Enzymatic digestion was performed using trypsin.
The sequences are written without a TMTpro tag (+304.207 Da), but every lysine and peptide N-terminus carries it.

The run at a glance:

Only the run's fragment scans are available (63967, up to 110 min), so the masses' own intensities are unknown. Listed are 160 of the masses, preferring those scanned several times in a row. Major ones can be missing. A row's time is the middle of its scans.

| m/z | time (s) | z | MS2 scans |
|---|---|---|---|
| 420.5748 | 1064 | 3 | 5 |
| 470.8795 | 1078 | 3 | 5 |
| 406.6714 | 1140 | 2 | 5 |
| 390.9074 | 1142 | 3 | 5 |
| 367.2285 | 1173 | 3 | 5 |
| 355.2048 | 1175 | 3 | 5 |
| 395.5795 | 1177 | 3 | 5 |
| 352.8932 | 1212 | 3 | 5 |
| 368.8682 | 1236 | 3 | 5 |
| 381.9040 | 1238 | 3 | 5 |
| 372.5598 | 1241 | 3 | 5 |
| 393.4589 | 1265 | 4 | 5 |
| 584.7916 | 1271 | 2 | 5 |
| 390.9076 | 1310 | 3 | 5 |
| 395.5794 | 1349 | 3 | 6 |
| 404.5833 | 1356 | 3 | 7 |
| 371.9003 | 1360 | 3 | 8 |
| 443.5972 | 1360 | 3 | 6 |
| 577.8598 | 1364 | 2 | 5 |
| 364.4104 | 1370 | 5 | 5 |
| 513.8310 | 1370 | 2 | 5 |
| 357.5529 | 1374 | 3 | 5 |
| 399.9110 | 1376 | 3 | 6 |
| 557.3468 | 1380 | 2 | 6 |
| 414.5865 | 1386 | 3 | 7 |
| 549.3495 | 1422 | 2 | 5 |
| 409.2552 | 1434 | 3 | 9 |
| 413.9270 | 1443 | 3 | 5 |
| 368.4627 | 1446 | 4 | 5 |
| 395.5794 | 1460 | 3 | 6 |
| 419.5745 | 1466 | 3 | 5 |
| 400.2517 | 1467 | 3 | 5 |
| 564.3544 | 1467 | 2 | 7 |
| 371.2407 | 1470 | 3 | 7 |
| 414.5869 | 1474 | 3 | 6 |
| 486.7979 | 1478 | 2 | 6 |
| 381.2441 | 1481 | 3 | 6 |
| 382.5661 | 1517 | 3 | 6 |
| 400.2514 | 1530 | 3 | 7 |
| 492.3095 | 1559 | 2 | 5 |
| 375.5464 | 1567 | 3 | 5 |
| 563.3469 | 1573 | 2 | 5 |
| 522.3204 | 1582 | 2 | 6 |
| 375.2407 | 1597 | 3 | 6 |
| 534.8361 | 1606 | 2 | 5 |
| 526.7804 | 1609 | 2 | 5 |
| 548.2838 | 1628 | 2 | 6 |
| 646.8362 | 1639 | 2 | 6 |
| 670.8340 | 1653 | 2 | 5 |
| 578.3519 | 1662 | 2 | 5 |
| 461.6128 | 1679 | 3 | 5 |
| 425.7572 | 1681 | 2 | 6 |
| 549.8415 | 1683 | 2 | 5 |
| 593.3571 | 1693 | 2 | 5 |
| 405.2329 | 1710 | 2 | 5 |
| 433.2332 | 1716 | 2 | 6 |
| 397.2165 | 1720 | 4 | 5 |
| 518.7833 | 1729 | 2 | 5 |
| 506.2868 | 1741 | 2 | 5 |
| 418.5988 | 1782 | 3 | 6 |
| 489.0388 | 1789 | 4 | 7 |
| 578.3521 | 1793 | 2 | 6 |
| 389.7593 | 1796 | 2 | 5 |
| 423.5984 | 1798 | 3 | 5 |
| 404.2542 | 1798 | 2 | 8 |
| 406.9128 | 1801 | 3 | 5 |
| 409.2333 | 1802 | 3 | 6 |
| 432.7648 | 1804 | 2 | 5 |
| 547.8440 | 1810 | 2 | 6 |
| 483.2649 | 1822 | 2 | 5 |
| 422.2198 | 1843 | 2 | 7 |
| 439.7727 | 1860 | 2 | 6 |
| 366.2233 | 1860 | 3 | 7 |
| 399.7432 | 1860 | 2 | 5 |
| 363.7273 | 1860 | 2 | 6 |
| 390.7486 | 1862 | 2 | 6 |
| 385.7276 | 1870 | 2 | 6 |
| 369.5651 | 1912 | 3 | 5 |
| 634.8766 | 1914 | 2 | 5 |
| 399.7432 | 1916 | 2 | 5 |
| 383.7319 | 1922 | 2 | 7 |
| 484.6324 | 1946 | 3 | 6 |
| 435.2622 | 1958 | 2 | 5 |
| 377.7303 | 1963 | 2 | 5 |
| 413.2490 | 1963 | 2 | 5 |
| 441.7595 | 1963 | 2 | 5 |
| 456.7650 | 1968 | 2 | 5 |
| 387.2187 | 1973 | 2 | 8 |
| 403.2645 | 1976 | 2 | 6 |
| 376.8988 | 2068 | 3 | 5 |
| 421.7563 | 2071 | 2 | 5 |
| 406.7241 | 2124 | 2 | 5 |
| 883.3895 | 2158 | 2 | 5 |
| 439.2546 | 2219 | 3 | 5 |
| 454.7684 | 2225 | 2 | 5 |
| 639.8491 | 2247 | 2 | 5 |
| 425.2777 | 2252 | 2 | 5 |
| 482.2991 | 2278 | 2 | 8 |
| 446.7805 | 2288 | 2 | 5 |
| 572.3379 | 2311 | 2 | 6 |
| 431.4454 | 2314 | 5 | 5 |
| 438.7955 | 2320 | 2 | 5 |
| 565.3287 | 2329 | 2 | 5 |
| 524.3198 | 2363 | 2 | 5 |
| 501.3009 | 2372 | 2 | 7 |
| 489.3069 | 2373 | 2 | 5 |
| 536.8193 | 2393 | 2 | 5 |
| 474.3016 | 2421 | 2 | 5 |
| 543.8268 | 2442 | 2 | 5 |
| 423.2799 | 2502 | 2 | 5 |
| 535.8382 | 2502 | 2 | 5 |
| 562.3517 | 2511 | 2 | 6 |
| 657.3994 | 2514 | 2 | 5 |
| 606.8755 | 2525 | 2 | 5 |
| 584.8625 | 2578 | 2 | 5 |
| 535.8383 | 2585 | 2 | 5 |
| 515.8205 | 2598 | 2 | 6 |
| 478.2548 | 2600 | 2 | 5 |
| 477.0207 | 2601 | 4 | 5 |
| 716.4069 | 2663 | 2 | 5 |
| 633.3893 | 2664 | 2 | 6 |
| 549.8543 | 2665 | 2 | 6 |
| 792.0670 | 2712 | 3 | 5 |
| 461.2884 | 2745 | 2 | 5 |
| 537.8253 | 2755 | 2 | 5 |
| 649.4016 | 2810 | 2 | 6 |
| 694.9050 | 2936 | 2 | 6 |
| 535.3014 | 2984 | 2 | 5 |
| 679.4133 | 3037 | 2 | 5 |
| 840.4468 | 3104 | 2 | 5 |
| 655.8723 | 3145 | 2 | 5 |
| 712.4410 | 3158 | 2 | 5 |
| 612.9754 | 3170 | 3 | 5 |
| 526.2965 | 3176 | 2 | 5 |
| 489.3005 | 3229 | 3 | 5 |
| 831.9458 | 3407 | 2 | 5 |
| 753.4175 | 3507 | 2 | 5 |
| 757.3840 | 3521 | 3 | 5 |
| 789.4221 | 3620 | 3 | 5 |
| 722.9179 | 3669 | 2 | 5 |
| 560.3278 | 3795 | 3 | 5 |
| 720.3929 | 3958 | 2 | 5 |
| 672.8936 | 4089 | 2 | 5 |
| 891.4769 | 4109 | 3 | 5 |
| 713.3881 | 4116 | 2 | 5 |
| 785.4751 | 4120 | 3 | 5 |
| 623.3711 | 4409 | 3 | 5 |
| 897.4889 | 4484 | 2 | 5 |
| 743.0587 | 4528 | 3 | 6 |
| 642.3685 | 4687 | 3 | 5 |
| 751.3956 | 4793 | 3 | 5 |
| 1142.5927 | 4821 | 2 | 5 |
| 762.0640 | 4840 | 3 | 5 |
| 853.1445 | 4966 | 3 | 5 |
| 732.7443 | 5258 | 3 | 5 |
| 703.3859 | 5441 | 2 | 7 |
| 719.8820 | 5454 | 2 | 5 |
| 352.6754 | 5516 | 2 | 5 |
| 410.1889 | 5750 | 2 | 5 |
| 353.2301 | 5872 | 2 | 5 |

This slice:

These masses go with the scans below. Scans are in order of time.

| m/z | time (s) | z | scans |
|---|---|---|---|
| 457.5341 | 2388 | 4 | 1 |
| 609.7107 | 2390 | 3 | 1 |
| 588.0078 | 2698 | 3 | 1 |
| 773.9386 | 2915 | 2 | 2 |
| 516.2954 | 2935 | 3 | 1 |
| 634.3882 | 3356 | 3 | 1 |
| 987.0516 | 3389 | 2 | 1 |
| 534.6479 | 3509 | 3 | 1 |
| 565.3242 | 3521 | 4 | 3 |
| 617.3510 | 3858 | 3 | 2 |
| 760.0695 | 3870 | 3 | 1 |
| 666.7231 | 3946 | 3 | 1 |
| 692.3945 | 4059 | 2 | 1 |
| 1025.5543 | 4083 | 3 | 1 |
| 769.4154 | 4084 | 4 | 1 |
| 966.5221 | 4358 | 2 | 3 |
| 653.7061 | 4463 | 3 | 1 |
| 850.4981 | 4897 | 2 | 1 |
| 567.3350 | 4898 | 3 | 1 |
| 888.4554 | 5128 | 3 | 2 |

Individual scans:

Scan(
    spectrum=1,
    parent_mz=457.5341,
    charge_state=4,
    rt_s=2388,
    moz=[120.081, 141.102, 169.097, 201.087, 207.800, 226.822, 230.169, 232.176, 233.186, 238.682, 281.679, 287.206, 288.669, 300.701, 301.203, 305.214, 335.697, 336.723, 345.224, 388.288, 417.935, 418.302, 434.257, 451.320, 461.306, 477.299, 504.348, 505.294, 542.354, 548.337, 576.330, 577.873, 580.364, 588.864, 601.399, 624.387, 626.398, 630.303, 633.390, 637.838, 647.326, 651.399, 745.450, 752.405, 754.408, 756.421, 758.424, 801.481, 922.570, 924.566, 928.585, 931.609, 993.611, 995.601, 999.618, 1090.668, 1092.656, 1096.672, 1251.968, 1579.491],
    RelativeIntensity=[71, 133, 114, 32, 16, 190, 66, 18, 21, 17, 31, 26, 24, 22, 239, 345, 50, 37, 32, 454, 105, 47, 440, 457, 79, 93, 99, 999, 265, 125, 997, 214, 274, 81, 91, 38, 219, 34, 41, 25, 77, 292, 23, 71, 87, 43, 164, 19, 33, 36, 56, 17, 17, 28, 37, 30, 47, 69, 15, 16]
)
Match: EAAPAKAEK
Reliability: secure, 99%
Marked peaks: y1 451.320, y2 580.364, y3 651.399, y4++ 542.354, y5++ 577.873, y6++ 626.398, y6+++ 417.935, b1 434.257, b2 505.294, b3 576.330, b6++ 588.864, b7++ 624.387, y2-H2O++ 281.679, y3-H2O 633.390, a2 477.299, a3 548.337, internal AP-CO 141.102, internal AP 169.097, internal AE 201.087, internal AK 504.348, internal PAK 601.399, internal PAKAE 801.481, tag ion 305.214

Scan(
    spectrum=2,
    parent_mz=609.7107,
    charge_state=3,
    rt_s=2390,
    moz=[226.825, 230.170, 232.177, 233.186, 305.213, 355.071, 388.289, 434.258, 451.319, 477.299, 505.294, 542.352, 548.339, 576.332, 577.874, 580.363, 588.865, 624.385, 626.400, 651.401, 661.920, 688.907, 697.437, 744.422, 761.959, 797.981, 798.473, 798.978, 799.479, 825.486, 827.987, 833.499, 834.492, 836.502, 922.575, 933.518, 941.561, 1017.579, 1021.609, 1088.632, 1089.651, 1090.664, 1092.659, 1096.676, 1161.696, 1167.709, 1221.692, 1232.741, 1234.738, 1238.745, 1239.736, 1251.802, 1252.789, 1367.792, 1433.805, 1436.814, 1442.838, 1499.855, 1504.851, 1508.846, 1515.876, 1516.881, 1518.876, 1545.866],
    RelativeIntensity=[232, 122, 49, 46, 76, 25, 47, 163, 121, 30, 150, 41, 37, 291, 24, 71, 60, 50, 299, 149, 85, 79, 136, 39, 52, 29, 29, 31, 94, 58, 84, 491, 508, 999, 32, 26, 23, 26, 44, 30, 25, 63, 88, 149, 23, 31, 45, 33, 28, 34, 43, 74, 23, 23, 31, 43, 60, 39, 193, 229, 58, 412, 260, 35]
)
Same neutral mass as scan 1, at another charge and at about the same time. Recurring here: that scan's b6++, b7++, y1, y2, y3, y4++, y5++ and y6++.
Match: EAAPAKAEK
Reliability: secure, 99%
Marked peaks: y1 451.319, y2 580.363, y3 651.401, y4++ 542.352, y5++ 577.874, y6 1251.802, y6++ 626.400, y7++ 661.920, y8++ 697.437, b1 434.258, b2 505.294, b3 576.332, b5 744.422, b6++ 588.865, b7++ 624.385, b8++ 688.907, a2 477.299, a3 548.339, tag ion 305.213

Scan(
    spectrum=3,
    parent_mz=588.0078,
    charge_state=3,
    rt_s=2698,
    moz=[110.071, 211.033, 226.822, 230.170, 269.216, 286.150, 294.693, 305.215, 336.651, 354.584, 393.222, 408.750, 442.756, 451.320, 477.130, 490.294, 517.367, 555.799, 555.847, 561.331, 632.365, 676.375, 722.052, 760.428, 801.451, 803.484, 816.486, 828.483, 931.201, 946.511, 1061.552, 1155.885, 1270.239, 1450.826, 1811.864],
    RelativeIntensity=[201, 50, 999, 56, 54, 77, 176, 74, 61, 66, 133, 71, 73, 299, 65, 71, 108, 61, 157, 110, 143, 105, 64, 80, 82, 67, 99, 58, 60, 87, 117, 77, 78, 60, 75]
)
Match: NAAAQSVDIHK
Reliability: secure, 99%
Marked peaks: y1 451.320, y2++ 294.693, y4 816.486, y4++ 408.750, b2 490.294, b3 561.331, b4 632.365, b5 760.428, b8 1061.552, Imm-H 110.071, tag ion 305.215

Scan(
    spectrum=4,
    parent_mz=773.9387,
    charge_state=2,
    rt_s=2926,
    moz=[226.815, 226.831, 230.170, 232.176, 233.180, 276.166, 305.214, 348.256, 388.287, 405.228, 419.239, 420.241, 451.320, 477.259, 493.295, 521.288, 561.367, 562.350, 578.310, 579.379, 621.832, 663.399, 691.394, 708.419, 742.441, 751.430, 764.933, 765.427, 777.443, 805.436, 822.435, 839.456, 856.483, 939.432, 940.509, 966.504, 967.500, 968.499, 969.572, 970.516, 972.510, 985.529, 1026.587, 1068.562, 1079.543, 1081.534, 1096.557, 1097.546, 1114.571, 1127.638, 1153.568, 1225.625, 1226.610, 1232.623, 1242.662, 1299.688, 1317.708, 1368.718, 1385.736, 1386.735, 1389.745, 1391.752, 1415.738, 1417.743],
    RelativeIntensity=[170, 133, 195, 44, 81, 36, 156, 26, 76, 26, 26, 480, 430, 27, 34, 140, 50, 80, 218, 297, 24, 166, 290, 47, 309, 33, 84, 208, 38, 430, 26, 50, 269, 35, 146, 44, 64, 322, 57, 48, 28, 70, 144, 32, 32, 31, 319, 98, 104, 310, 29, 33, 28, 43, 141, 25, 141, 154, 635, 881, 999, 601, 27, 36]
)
Match: DTGLNYQK
Reliability: secure, 99%
Marked peaks: y1 451.320, y2 579.379, y3 742.441, y4 856.483, y5 969.572, y6 1026.587, y7 1127.638, b1 420.241, b2 521.288, b3 578.310, b4 691.394, b5 805.436, b6 968.499, b7 1096.557, y2-H2O 561.367, y2-NH3 562.350, y4-NH3 839.456, a2 493.295, a4 663.399, a5 777.443, a6 940.509, a7 1068.562, parent-H2O++ 764.933, parent-NH3++ 765.427, tag ion 305.214

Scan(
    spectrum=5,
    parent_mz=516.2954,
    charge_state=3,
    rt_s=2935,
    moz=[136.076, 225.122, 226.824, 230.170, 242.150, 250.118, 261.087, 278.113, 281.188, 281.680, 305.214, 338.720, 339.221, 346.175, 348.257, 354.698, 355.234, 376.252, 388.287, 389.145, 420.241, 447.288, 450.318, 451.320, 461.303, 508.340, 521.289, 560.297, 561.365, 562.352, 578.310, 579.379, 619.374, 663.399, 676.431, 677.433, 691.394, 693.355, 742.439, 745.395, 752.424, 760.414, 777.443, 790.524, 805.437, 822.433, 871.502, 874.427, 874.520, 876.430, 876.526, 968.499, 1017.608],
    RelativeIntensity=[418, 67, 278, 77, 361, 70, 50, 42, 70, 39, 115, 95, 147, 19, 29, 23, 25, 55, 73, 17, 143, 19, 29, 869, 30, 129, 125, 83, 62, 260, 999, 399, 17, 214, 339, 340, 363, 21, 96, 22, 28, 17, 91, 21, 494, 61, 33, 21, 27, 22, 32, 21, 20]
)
The same neutral mass as scan 4, at another charge and at about the same time. Shared peaks include that scan's b2, b3, b4, b5, b6, y1, y2 and y3.
Match: DTGLNYQK
Reliability: secure, 99%
Marked peaks: y1 451.320, y2 579.379, y3 742.439, b1 420.241, b2 521.289, b3 578.310, b4 691.394, b5 805.437, b6 968.499, y2-H2O 561.365, y2-NH3 562.352, y2-NH3++ 281.680, b3-H2O 560.297, a4 663.399, a5 777.443, internal NY-CO 250.118, internal NY 278.113, Imm-Y 136.076, tag ion 305.214

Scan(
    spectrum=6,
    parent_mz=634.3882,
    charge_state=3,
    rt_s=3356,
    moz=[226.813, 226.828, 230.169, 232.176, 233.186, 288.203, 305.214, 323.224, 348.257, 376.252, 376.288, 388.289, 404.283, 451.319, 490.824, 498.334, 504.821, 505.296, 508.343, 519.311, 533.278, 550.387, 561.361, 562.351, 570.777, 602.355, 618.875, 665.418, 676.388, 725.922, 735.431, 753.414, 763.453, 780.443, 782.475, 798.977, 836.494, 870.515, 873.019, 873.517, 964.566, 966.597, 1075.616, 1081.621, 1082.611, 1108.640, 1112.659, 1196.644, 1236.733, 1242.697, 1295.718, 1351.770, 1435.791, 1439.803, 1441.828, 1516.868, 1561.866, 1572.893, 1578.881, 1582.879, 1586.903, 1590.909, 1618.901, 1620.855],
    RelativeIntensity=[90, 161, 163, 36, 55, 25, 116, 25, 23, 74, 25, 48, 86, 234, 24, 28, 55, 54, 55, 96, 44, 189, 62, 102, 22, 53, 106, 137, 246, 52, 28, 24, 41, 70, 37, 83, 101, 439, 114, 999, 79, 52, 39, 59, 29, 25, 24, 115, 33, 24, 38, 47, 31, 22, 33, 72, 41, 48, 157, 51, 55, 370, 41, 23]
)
Match: AEKALDDVK
Reliability: secure, 99%
Marked peaks: y1 451.319, y2 550.387, y3 665.418, y4 780.443, y6 964.566, y8++ 763.453, b1 376.252, b2 505.296, b4++ 504.821, b5++ 561.361, b6 1236.733, b6++ 618.875, b7 1351.770, b7++ 676.388, b8++ 725.922, a1 348.257, tag ion 305.214

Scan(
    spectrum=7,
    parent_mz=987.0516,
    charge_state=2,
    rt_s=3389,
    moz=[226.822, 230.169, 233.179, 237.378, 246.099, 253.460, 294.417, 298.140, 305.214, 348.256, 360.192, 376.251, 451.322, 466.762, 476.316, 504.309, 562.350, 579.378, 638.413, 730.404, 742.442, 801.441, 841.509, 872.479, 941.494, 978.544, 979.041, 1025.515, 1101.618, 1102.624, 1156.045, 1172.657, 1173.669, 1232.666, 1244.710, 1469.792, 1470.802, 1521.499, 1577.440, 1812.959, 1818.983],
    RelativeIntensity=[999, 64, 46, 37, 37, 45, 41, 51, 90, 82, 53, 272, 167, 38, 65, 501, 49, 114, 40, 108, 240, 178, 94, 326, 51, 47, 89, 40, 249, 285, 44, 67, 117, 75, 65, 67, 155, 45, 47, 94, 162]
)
Match: AQPEAAPYVYQK
Reliability: secure, 99%
Marked peaks: y1 451.322, y2 579.378, y3 742.442, y4 841.509, y6 1101.618, y7 1172.657, y10 1469.792, b1 376.251, b2 504.309, b4 730.404, b5 801.441, b6 872.479, y2-NH3 562.350, a1 348.256, a2 476.316, parent-NH3++ 978.544, internal PEA 298.140, internal PYV 360.192, tag ion 305.214, parent-NH3++ isotope 979.041, y6 isotope 1102.624

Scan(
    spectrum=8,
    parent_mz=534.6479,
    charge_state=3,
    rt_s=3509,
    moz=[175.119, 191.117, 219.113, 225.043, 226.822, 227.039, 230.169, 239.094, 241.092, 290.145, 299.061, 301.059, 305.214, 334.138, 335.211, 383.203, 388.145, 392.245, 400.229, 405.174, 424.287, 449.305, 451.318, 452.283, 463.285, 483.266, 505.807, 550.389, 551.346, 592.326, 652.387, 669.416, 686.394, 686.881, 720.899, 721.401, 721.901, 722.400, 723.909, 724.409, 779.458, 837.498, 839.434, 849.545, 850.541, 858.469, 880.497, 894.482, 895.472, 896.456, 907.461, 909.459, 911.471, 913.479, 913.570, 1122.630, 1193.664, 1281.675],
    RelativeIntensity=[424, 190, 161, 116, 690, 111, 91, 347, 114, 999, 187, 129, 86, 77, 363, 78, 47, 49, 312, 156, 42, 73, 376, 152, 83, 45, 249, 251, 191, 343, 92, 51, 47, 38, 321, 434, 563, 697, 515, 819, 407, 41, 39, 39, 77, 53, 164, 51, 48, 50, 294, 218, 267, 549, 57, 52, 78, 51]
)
Match: SAEILDRIPAGR
Reliability: secure, 99%
Marked peaks: y1 175.119, y4 400.229, y6 669.416, y6++ 335.211, y9++ 505.807, b1 392.245, b2 463.285, b3 592.326, y4-NH3 383.203, y6-NH3 652.387, y8-NH3 880.497, y10-NH3 1122.630, y11-NH3 1193.664, tag ion 305.214

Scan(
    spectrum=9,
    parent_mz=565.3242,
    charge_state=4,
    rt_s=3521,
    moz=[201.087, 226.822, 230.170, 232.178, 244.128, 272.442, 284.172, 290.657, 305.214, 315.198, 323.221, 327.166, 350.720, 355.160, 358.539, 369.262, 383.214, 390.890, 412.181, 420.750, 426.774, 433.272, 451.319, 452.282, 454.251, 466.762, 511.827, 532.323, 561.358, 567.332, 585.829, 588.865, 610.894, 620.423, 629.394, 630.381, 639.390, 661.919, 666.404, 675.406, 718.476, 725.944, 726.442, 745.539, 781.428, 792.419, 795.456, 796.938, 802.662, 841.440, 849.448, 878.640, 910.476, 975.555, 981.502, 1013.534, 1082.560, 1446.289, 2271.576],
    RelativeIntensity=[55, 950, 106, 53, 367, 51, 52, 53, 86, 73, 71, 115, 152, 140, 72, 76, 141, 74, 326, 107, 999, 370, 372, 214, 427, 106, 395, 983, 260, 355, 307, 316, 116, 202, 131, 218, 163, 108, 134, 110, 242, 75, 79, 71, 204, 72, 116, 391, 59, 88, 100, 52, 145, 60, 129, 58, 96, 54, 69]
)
Match: KDPNLTAEDVIAHAR
Reliability: secure, 99%
Marked peaks: y3 383.214, y4 454.251, y5 567.332, y5++ 284.172, y6 666.404, y7 781.428, y8 910.476, y9 981.502, y10 1082.560, b1++ 369.262, b2++ 426.774, b4++ 532.323, b5++ 588.865, b6++ 639.390, b9++ 796.938, b6-H2O++ 630.381, internal AE 201.087, tag ion 305.214

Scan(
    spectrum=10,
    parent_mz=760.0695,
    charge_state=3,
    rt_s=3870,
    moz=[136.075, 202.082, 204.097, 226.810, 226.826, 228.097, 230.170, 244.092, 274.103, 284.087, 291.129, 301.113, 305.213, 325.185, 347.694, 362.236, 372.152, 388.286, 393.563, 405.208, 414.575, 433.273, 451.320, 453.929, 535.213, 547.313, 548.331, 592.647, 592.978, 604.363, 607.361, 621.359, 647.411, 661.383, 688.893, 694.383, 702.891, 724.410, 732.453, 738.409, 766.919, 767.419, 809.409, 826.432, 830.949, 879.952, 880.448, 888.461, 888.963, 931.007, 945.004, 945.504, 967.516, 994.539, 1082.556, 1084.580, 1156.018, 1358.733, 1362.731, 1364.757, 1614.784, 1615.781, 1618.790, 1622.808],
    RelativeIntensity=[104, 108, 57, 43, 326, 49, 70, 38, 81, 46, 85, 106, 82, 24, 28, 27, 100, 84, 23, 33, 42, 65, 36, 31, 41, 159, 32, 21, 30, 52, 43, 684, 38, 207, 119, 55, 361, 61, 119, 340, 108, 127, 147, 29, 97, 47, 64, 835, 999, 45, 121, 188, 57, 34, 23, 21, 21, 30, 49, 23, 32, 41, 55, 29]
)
Match: GANFDKYAGQDIVSNA
Reliability: secure, 99%
Marked peaks: y2 204.097, y3 291.129, b1 362.236, b2 433.273, b3 547.313, b4 694.383, b5 809.409, b6++ 621.359, b7++ 702.891, b8++ 738.409, b9++ 766.919, b10++ 830.949, b11++ 888.461, b12++ 945.004, b13++ 994.539, y3-NH3 274.103, b11-NH3++ 879.952, internal SN 202.082, internal QD 244.092, internal GQD 301.113, internal AGQD 372.152, Imm-Y 136.075, tag ion 305.213, b9++ isotope 767.419, b11-NH3++ isotope 880.448, b11++ isotope 888.963, b12++ isotope 945.504

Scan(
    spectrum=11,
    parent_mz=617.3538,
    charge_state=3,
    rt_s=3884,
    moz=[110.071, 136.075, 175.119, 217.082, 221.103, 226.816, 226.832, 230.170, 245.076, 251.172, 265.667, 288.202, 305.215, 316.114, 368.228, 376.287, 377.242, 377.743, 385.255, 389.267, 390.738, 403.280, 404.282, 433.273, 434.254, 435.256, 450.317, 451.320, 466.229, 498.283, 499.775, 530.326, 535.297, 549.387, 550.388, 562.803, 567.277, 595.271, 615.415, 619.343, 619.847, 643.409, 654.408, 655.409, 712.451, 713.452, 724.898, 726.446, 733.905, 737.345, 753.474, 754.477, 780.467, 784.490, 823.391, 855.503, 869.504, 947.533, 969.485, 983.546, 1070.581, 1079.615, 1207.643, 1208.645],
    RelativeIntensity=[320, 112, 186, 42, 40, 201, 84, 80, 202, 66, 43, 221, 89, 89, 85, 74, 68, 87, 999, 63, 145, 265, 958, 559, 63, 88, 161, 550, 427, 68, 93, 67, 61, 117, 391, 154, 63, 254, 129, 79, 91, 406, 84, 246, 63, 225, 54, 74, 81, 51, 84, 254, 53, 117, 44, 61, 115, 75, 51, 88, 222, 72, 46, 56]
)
Match: QPLHSQELLDPLR
Reliability: secure, 99%
Marked peaks: y1 175.119, y2 288.202, y3 385.255, y6 726.446, y8 983.546, y9 1070.581, y10 1207.643, b1 433.273, b2 530.326, b3 643.409, b4 780.467, b4++ 390.738, b5++ 434.254, b6++ 498.283, b7++ 562.803, b8++ 619.343, y3-NH3 368.228, a3 615.415, Imm-H 110.071, tag ion 305.215, b8++ isotope 619.847, y10 isotope 1208.645

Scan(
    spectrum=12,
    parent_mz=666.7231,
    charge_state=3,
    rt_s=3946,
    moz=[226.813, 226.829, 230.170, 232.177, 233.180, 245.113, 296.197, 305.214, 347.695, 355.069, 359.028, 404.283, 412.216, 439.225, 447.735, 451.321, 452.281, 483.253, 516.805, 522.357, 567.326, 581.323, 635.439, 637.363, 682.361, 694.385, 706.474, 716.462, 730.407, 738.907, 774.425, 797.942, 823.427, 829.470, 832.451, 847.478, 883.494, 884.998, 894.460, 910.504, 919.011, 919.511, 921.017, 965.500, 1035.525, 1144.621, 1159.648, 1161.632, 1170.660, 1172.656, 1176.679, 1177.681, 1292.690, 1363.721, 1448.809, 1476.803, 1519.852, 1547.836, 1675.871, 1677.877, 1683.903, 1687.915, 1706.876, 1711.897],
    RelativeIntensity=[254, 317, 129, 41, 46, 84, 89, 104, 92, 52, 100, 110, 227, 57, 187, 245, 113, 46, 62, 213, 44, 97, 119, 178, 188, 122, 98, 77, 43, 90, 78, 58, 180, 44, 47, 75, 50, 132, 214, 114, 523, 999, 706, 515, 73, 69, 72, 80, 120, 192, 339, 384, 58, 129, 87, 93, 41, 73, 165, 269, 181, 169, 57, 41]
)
Match: VLTREEEMALAK
Reliability: secure, 99%
Marked peaks: y1 451.321, y2 522.357, y3 635.439, y4 706.474, y11++ 797.942, b1 404.283, b5++ 452.281, b6++ 516.805, b7 1161.632, b7++ 581.323, b8 1292.690, b9 1363.721, b9++ 682.361, b10 1476.803, b10++ 738.907, b11 1547.836, b11++ 774.425, b7-NH3 1144.621, a10 1448.809, a11 1519.852, tag ion 305.214

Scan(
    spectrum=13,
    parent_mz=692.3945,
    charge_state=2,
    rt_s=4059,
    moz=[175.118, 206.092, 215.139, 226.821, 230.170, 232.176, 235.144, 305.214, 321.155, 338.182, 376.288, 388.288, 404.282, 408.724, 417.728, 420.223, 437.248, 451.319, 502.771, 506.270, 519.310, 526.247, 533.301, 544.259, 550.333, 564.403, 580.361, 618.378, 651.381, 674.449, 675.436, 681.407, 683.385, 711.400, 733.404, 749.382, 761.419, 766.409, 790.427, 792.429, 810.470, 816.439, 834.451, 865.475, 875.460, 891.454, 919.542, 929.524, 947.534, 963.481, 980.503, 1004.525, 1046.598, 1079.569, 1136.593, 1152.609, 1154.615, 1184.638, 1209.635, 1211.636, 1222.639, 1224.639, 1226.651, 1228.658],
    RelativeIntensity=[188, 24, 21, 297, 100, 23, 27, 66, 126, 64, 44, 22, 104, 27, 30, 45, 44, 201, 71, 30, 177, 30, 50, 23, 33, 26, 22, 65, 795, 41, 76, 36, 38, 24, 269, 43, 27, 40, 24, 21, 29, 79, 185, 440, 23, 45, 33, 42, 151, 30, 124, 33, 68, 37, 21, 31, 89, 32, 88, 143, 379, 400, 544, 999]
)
Match: VDVDTLVYR
Reliability: secure, 99%
Marked peaks: y1 175.118, y2 338.182, y3 437.248, y4 550.333, y5 651.381, y6 766.409, y7 865.475, y8 980.503, b1 404.282, b2 519.310, b3 618.378, b4 733.404, b5 834.451, b6 947.534, b7 1046.598, y2-NH3 321.155, y3-NH3 420.223, y6-NH3 749.382, y8-NH3 963.481, b5-H2O 816.439, b6-H2O 929.524, a1 376.288, a6 919.542, parent-H2O++ 683.385, internal TL 215.139, tag ion 305.214

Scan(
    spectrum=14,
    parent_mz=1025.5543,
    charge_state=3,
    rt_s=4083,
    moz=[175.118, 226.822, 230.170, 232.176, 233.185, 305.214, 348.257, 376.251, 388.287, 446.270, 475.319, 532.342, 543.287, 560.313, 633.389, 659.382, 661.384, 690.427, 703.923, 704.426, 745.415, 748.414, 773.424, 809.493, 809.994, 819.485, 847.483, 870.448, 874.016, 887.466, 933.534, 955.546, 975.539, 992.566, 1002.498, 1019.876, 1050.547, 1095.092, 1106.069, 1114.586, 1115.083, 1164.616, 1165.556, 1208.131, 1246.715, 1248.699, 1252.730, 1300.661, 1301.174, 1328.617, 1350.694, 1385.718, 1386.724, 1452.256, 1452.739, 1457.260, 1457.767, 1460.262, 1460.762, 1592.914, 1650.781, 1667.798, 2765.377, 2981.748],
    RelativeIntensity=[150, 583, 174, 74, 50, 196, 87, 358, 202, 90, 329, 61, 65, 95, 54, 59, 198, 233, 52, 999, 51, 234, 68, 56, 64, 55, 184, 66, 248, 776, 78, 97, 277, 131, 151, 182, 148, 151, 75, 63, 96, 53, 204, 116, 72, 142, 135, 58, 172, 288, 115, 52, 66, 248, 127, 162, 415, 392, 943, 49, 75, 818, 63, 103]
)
Match: AVGESVQKPLEYYDNNVNGTLR
Reliability: secure, 99%
Marked peaks: y1 175.118, y4 446.270, y5 560.313, y6 659.382, y7 773.424, y8 887.466, y9 1002.498, y10 1165.556, y11 1328.617, y14 1667.798, y15++ 1050.547, y16++ 1114.586, y20++ 1300.661, b1 376.251, b2 475.319, b3 532.342, b4 661.384, b5 748.414, b6 847.483, b7 975.539, b8++ 704.426, b10++ 809.493, b11++ 874.016, b12++ 955.546, y5-NH3 543.287, y8-NH3 870.448, y14-NH3 1650.781, y16-NH3++ 1106.069, b20-NH3++ 1385.718, a1 348.257, a4 633.389, a6 819.485, parent-NH3+++ 1019.876, tag ion 305.214, b10++ isotope 809.994, y16++ isotope 1115.083, y20++ isotope 1301.174

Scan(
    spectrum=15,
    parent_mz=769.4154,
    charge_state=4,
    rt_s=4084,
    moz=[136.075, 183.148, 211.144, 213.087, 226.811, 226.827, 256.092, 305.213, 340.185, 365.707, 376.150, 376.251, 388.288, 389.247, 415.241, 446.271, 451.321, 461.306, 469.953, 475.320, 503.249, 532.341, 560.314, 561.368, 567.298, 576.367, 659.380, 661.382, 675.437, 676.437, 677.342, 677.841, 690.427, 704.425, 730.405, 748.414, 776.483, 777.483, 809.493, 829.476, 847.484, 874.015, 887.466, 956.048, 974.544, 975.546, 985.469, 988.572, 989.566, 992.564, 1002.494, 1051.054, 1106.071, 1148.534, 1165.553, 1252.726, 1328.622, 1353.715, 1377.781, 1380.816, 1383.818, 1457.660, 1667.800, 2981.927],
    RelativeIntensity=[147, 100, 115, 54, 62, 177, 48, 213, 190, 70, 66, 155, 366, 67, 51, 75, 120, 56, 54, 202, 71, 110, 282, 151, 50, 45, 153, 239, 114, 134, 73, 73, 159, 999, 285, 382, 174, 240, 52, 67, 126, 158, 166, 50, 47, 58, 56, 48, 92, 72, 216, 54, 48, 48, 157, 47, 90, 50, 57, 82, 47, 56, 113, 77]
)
The same neutral mass as scan 14, at another charge and at about the same time. The peaks in common include that scan's y4, y5, y6, y8, y9, y10, y11 and y14.
Match: AVGESVQKPLEYYDNNVNGTLR
Reliability: secure, 99%
Marked peaks: y3 389.247, y4 446.271, y5 560.314, y6 659.380, y8 887.466, y9 1002.494, y10 1165.553, y11 1328.622, y12 1457.660, y14 1667.800, b1 376.251, b2 475.320, b3 532.341, b4 661.382, b5 748.414, b6 847.484, b7 975.546, b8++ 704.425, b10++ 809.493, b11++ 874.015, y9-NH3 985.469, y10-NH3 1148.534, y16-NH3++ 1106.071, b5-H2O 730.405, b6-H2O 829.476, internal PL-CO 183.148, internal PL 211.144, internal PLE 340.185, internal PLEY 503.249, internal QK 561.368, Imm-Y 136.075, tag ion 305.213

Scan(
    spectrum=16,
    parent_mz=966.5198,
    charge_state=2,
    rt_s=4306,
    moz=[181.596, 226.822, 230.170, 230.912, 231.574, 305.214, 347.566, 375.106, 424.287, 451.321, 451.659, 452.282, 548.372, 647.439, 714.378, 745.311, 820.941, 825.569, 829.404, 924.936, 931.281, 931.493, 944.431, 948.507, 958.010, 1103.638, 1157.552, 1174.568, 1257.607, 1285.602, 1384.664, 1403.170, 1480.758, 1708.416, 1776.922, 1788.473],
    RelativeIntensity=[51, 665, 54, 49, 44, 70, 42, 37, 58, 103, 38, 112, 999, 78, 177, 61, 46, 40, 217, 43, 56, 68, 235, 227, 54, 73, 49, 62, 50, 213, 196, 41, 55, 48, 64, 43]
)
Match: FFDN[+0.9840]DVNQVPK
Reliability: secure, 99%
Marked peaks: y1 451.321, y2 548.372, y3 647.439, y7 1103.638, y10 1480.758, b1 452.282, b3 714.378, b4 829.404, b5 944.431, b7 1157.552, b8 1285.602, b9 1384.664, a1 424.287, a8 1257.607, parent-NH3++ 958.010, tag ion 305.214

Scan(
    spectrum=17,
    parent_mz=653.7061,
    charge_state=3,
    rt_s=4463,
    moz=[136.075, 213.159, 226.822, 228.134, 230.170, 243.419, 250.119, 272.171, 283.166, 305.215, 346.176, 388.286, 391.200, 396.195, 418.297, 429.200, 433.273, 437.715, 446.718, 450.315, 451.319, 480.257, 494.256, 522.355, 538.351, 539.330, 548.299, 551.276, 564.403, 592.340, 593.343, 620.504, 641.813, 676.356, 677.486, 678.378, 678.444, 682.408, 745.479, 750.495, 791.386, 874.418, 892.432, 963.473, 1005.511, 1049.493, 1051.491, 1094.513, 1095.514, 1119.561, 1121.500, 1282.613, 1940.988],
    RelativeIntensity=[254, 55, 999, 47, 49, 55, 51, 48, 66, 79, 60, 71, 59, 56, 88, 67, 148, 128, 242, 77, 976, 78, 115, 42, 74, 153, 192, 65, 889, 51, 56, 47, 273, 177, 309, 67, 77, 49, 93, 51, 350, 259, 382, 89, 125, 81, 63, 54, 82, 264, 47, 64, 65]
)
Match: QDQDTLNYLIK
Reliability: secure, 99%
Marked peaks: y1 451.319, y2 564.403, y3 677.486, b1 433.273, b2 548.299, b3 676.356, b4 791.386, b5 892.432, b6 1005.511, b7 1119.561, b8 1282.613, b5-H2O 874.418, internal LN 228.134, internal LNY 391.200, Imm-Y 136.075, tag ion 305.215

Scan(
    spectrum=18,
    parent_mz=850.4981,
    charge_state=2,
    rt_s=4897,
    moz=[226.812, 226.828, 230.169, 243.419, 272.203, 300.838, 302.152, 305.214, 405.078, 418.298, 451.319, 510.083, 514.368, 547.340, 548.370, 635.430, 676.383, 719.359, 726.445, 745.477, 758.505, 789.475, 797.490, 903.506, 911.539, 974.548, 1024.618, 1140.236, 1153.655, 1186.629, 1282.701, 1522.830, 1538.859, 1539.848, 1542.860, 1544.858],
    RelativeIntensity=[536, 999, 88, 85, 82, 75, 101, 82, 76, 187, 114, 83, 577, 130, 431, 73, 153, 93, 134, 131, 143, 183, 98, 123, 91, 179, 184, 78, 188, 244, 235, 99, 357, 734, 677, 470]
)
Match: LQ[+0.9840]ELNAPDIIIR
Reliability: secure, 99%
Marked peaks: y4 514.368, y6 726.445, y7 797.490, y8 911.539, y9 1024.618, y10 1153.655, y11 1282.701, b1 418.298, b2 547.340, b3 676.383, b4 789.475, b5 903.506, b6 974.548, b8 1186.629, tag ion 305.214

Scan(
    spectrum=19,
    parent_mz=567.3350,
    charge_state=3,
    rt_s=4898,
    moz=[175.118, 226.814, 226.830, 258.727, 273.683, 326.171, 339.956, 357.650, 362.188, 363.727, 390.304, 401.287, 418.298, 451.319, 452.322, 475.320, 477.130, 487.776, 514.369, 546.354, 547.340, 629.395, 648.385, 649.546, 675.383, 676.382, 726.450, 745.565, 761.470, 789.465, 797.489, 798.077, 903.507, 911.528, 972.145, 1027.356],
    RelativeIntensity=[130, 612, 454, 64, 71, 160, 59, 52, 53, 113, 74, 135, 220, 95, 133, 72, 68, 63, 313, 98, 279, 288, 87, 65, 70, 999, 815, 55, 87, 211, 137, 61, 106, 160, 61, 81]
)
Same neutral mass as scan 18, at another charge and at about the same time. Shared peaks include scan 18's b2, b3, b4, b5, y4, y6, y7 and y8.
Match: LQ[+0.9840]ELNAPDIIIR
Reliability: secure, 98%
Marked peaks: y1 175.118, y3 401.287, y4 514.369, y5 629.395, y6 726.450, y6++ 363.727, y7 797.489, y8 911.528, b1 418.298, b2 547.340, b3 676.382, b4 789.465, b5 903.507, a1 390.304, a3 648.385, a4 761.470, internal PDI 326.171

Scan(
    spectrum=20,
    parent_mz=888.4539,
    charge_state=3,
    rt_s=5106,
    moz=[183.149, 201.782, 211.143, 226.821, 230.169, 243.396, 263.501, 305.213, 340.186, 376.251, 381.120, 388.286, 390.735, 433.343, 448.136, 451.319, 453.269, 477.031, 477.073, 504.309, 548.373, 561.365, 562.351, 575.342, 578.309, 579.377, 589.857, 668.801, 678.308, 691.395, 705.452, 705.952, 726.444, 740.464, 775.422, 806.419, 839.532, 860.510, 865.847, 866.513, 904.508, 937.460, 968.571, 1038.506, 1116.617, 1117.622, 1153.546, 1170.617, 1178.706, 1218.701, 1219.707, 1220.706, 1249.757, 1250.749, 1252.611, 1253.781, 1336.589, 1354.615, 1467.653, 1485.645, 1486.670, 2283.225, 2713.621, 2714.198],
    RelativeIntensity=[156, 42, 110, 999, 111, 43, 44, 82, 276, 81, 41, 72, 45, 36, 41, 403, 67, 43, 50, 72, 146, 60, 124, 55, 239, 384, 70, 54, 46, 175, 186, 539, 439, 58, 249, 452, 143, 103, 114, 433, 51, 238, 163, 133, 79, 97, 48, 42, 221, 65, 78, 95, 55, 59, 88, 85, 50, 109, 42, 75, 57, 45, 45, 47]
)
Match: SGEIDMTN[+0.9840]NSMPIELFQK
Reliability: favoured, 80%
Next best: SGEIDMTNN[+0.9840]SMPIELFQK - outside chance, 15%
The fragments leave the site open.
Marked peaks for the leading candidate: y1 451.319, y2 579.377, y3 726.444, y4 839.532, y5 968.571, y7 1178.706, y7++ 589.857, b3 578.309, b4 691.395, b5 806.419, b6 937.460, b7 1038.506, b10 1354.615, b11 1485.645, y2-H2O 561.365, y2-NH3 562.351, b10-H2O 1336.589, internal PIE 340.186, internal PIEL 453.269, tag ion 305.213

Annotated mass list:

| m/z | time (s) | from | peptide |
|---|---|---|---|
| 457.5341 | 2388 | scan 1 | EAAPAKAEK |
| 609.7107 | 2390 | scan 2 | EAAPAKAEK |
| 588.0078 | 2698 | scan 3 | NAAAQSVDIHK |
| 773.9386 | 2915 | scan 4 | DTGLNYQK |
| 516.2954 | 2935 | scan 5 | DTGLNYQK |
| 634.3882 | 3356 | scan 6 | AEKALDDVK |
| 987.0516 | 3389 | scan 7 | AQPEAAPYVYQK |
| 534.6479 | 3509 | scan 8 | SAEILDRIPAGR |
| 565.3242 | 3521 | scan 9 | KDPNLTAEDVIAHAR |
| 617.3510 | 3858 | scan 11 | QPLHSQELLDPLR |
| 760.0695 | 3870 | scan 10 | GANFDKYAGQDIVSNA |
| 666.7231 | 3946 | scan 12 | VLTREEEMALAK |
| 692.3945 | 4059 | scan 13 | VDVDTLVYR |
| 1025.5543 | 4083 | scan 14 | AVGESVQKPLEYYDNNVNGTLR |
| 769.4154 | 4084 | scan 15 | AVGESVQKPLEYYDNNVNGTLR |
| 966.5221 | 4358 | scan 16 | FFDN[+0.9840]DVNQVPK |
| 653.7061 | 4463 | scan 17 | QDQDTLNYLIK |
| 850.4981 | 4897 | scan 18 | LQ[+0.9840]ELNAPDIIIR |
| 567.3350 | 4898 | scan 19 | LQ[+0.9840]ELNAPDIIIR |
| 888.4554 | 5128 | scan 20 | SGEIDMTN[+0.9840]NSMPIELFQK (site uncertain) |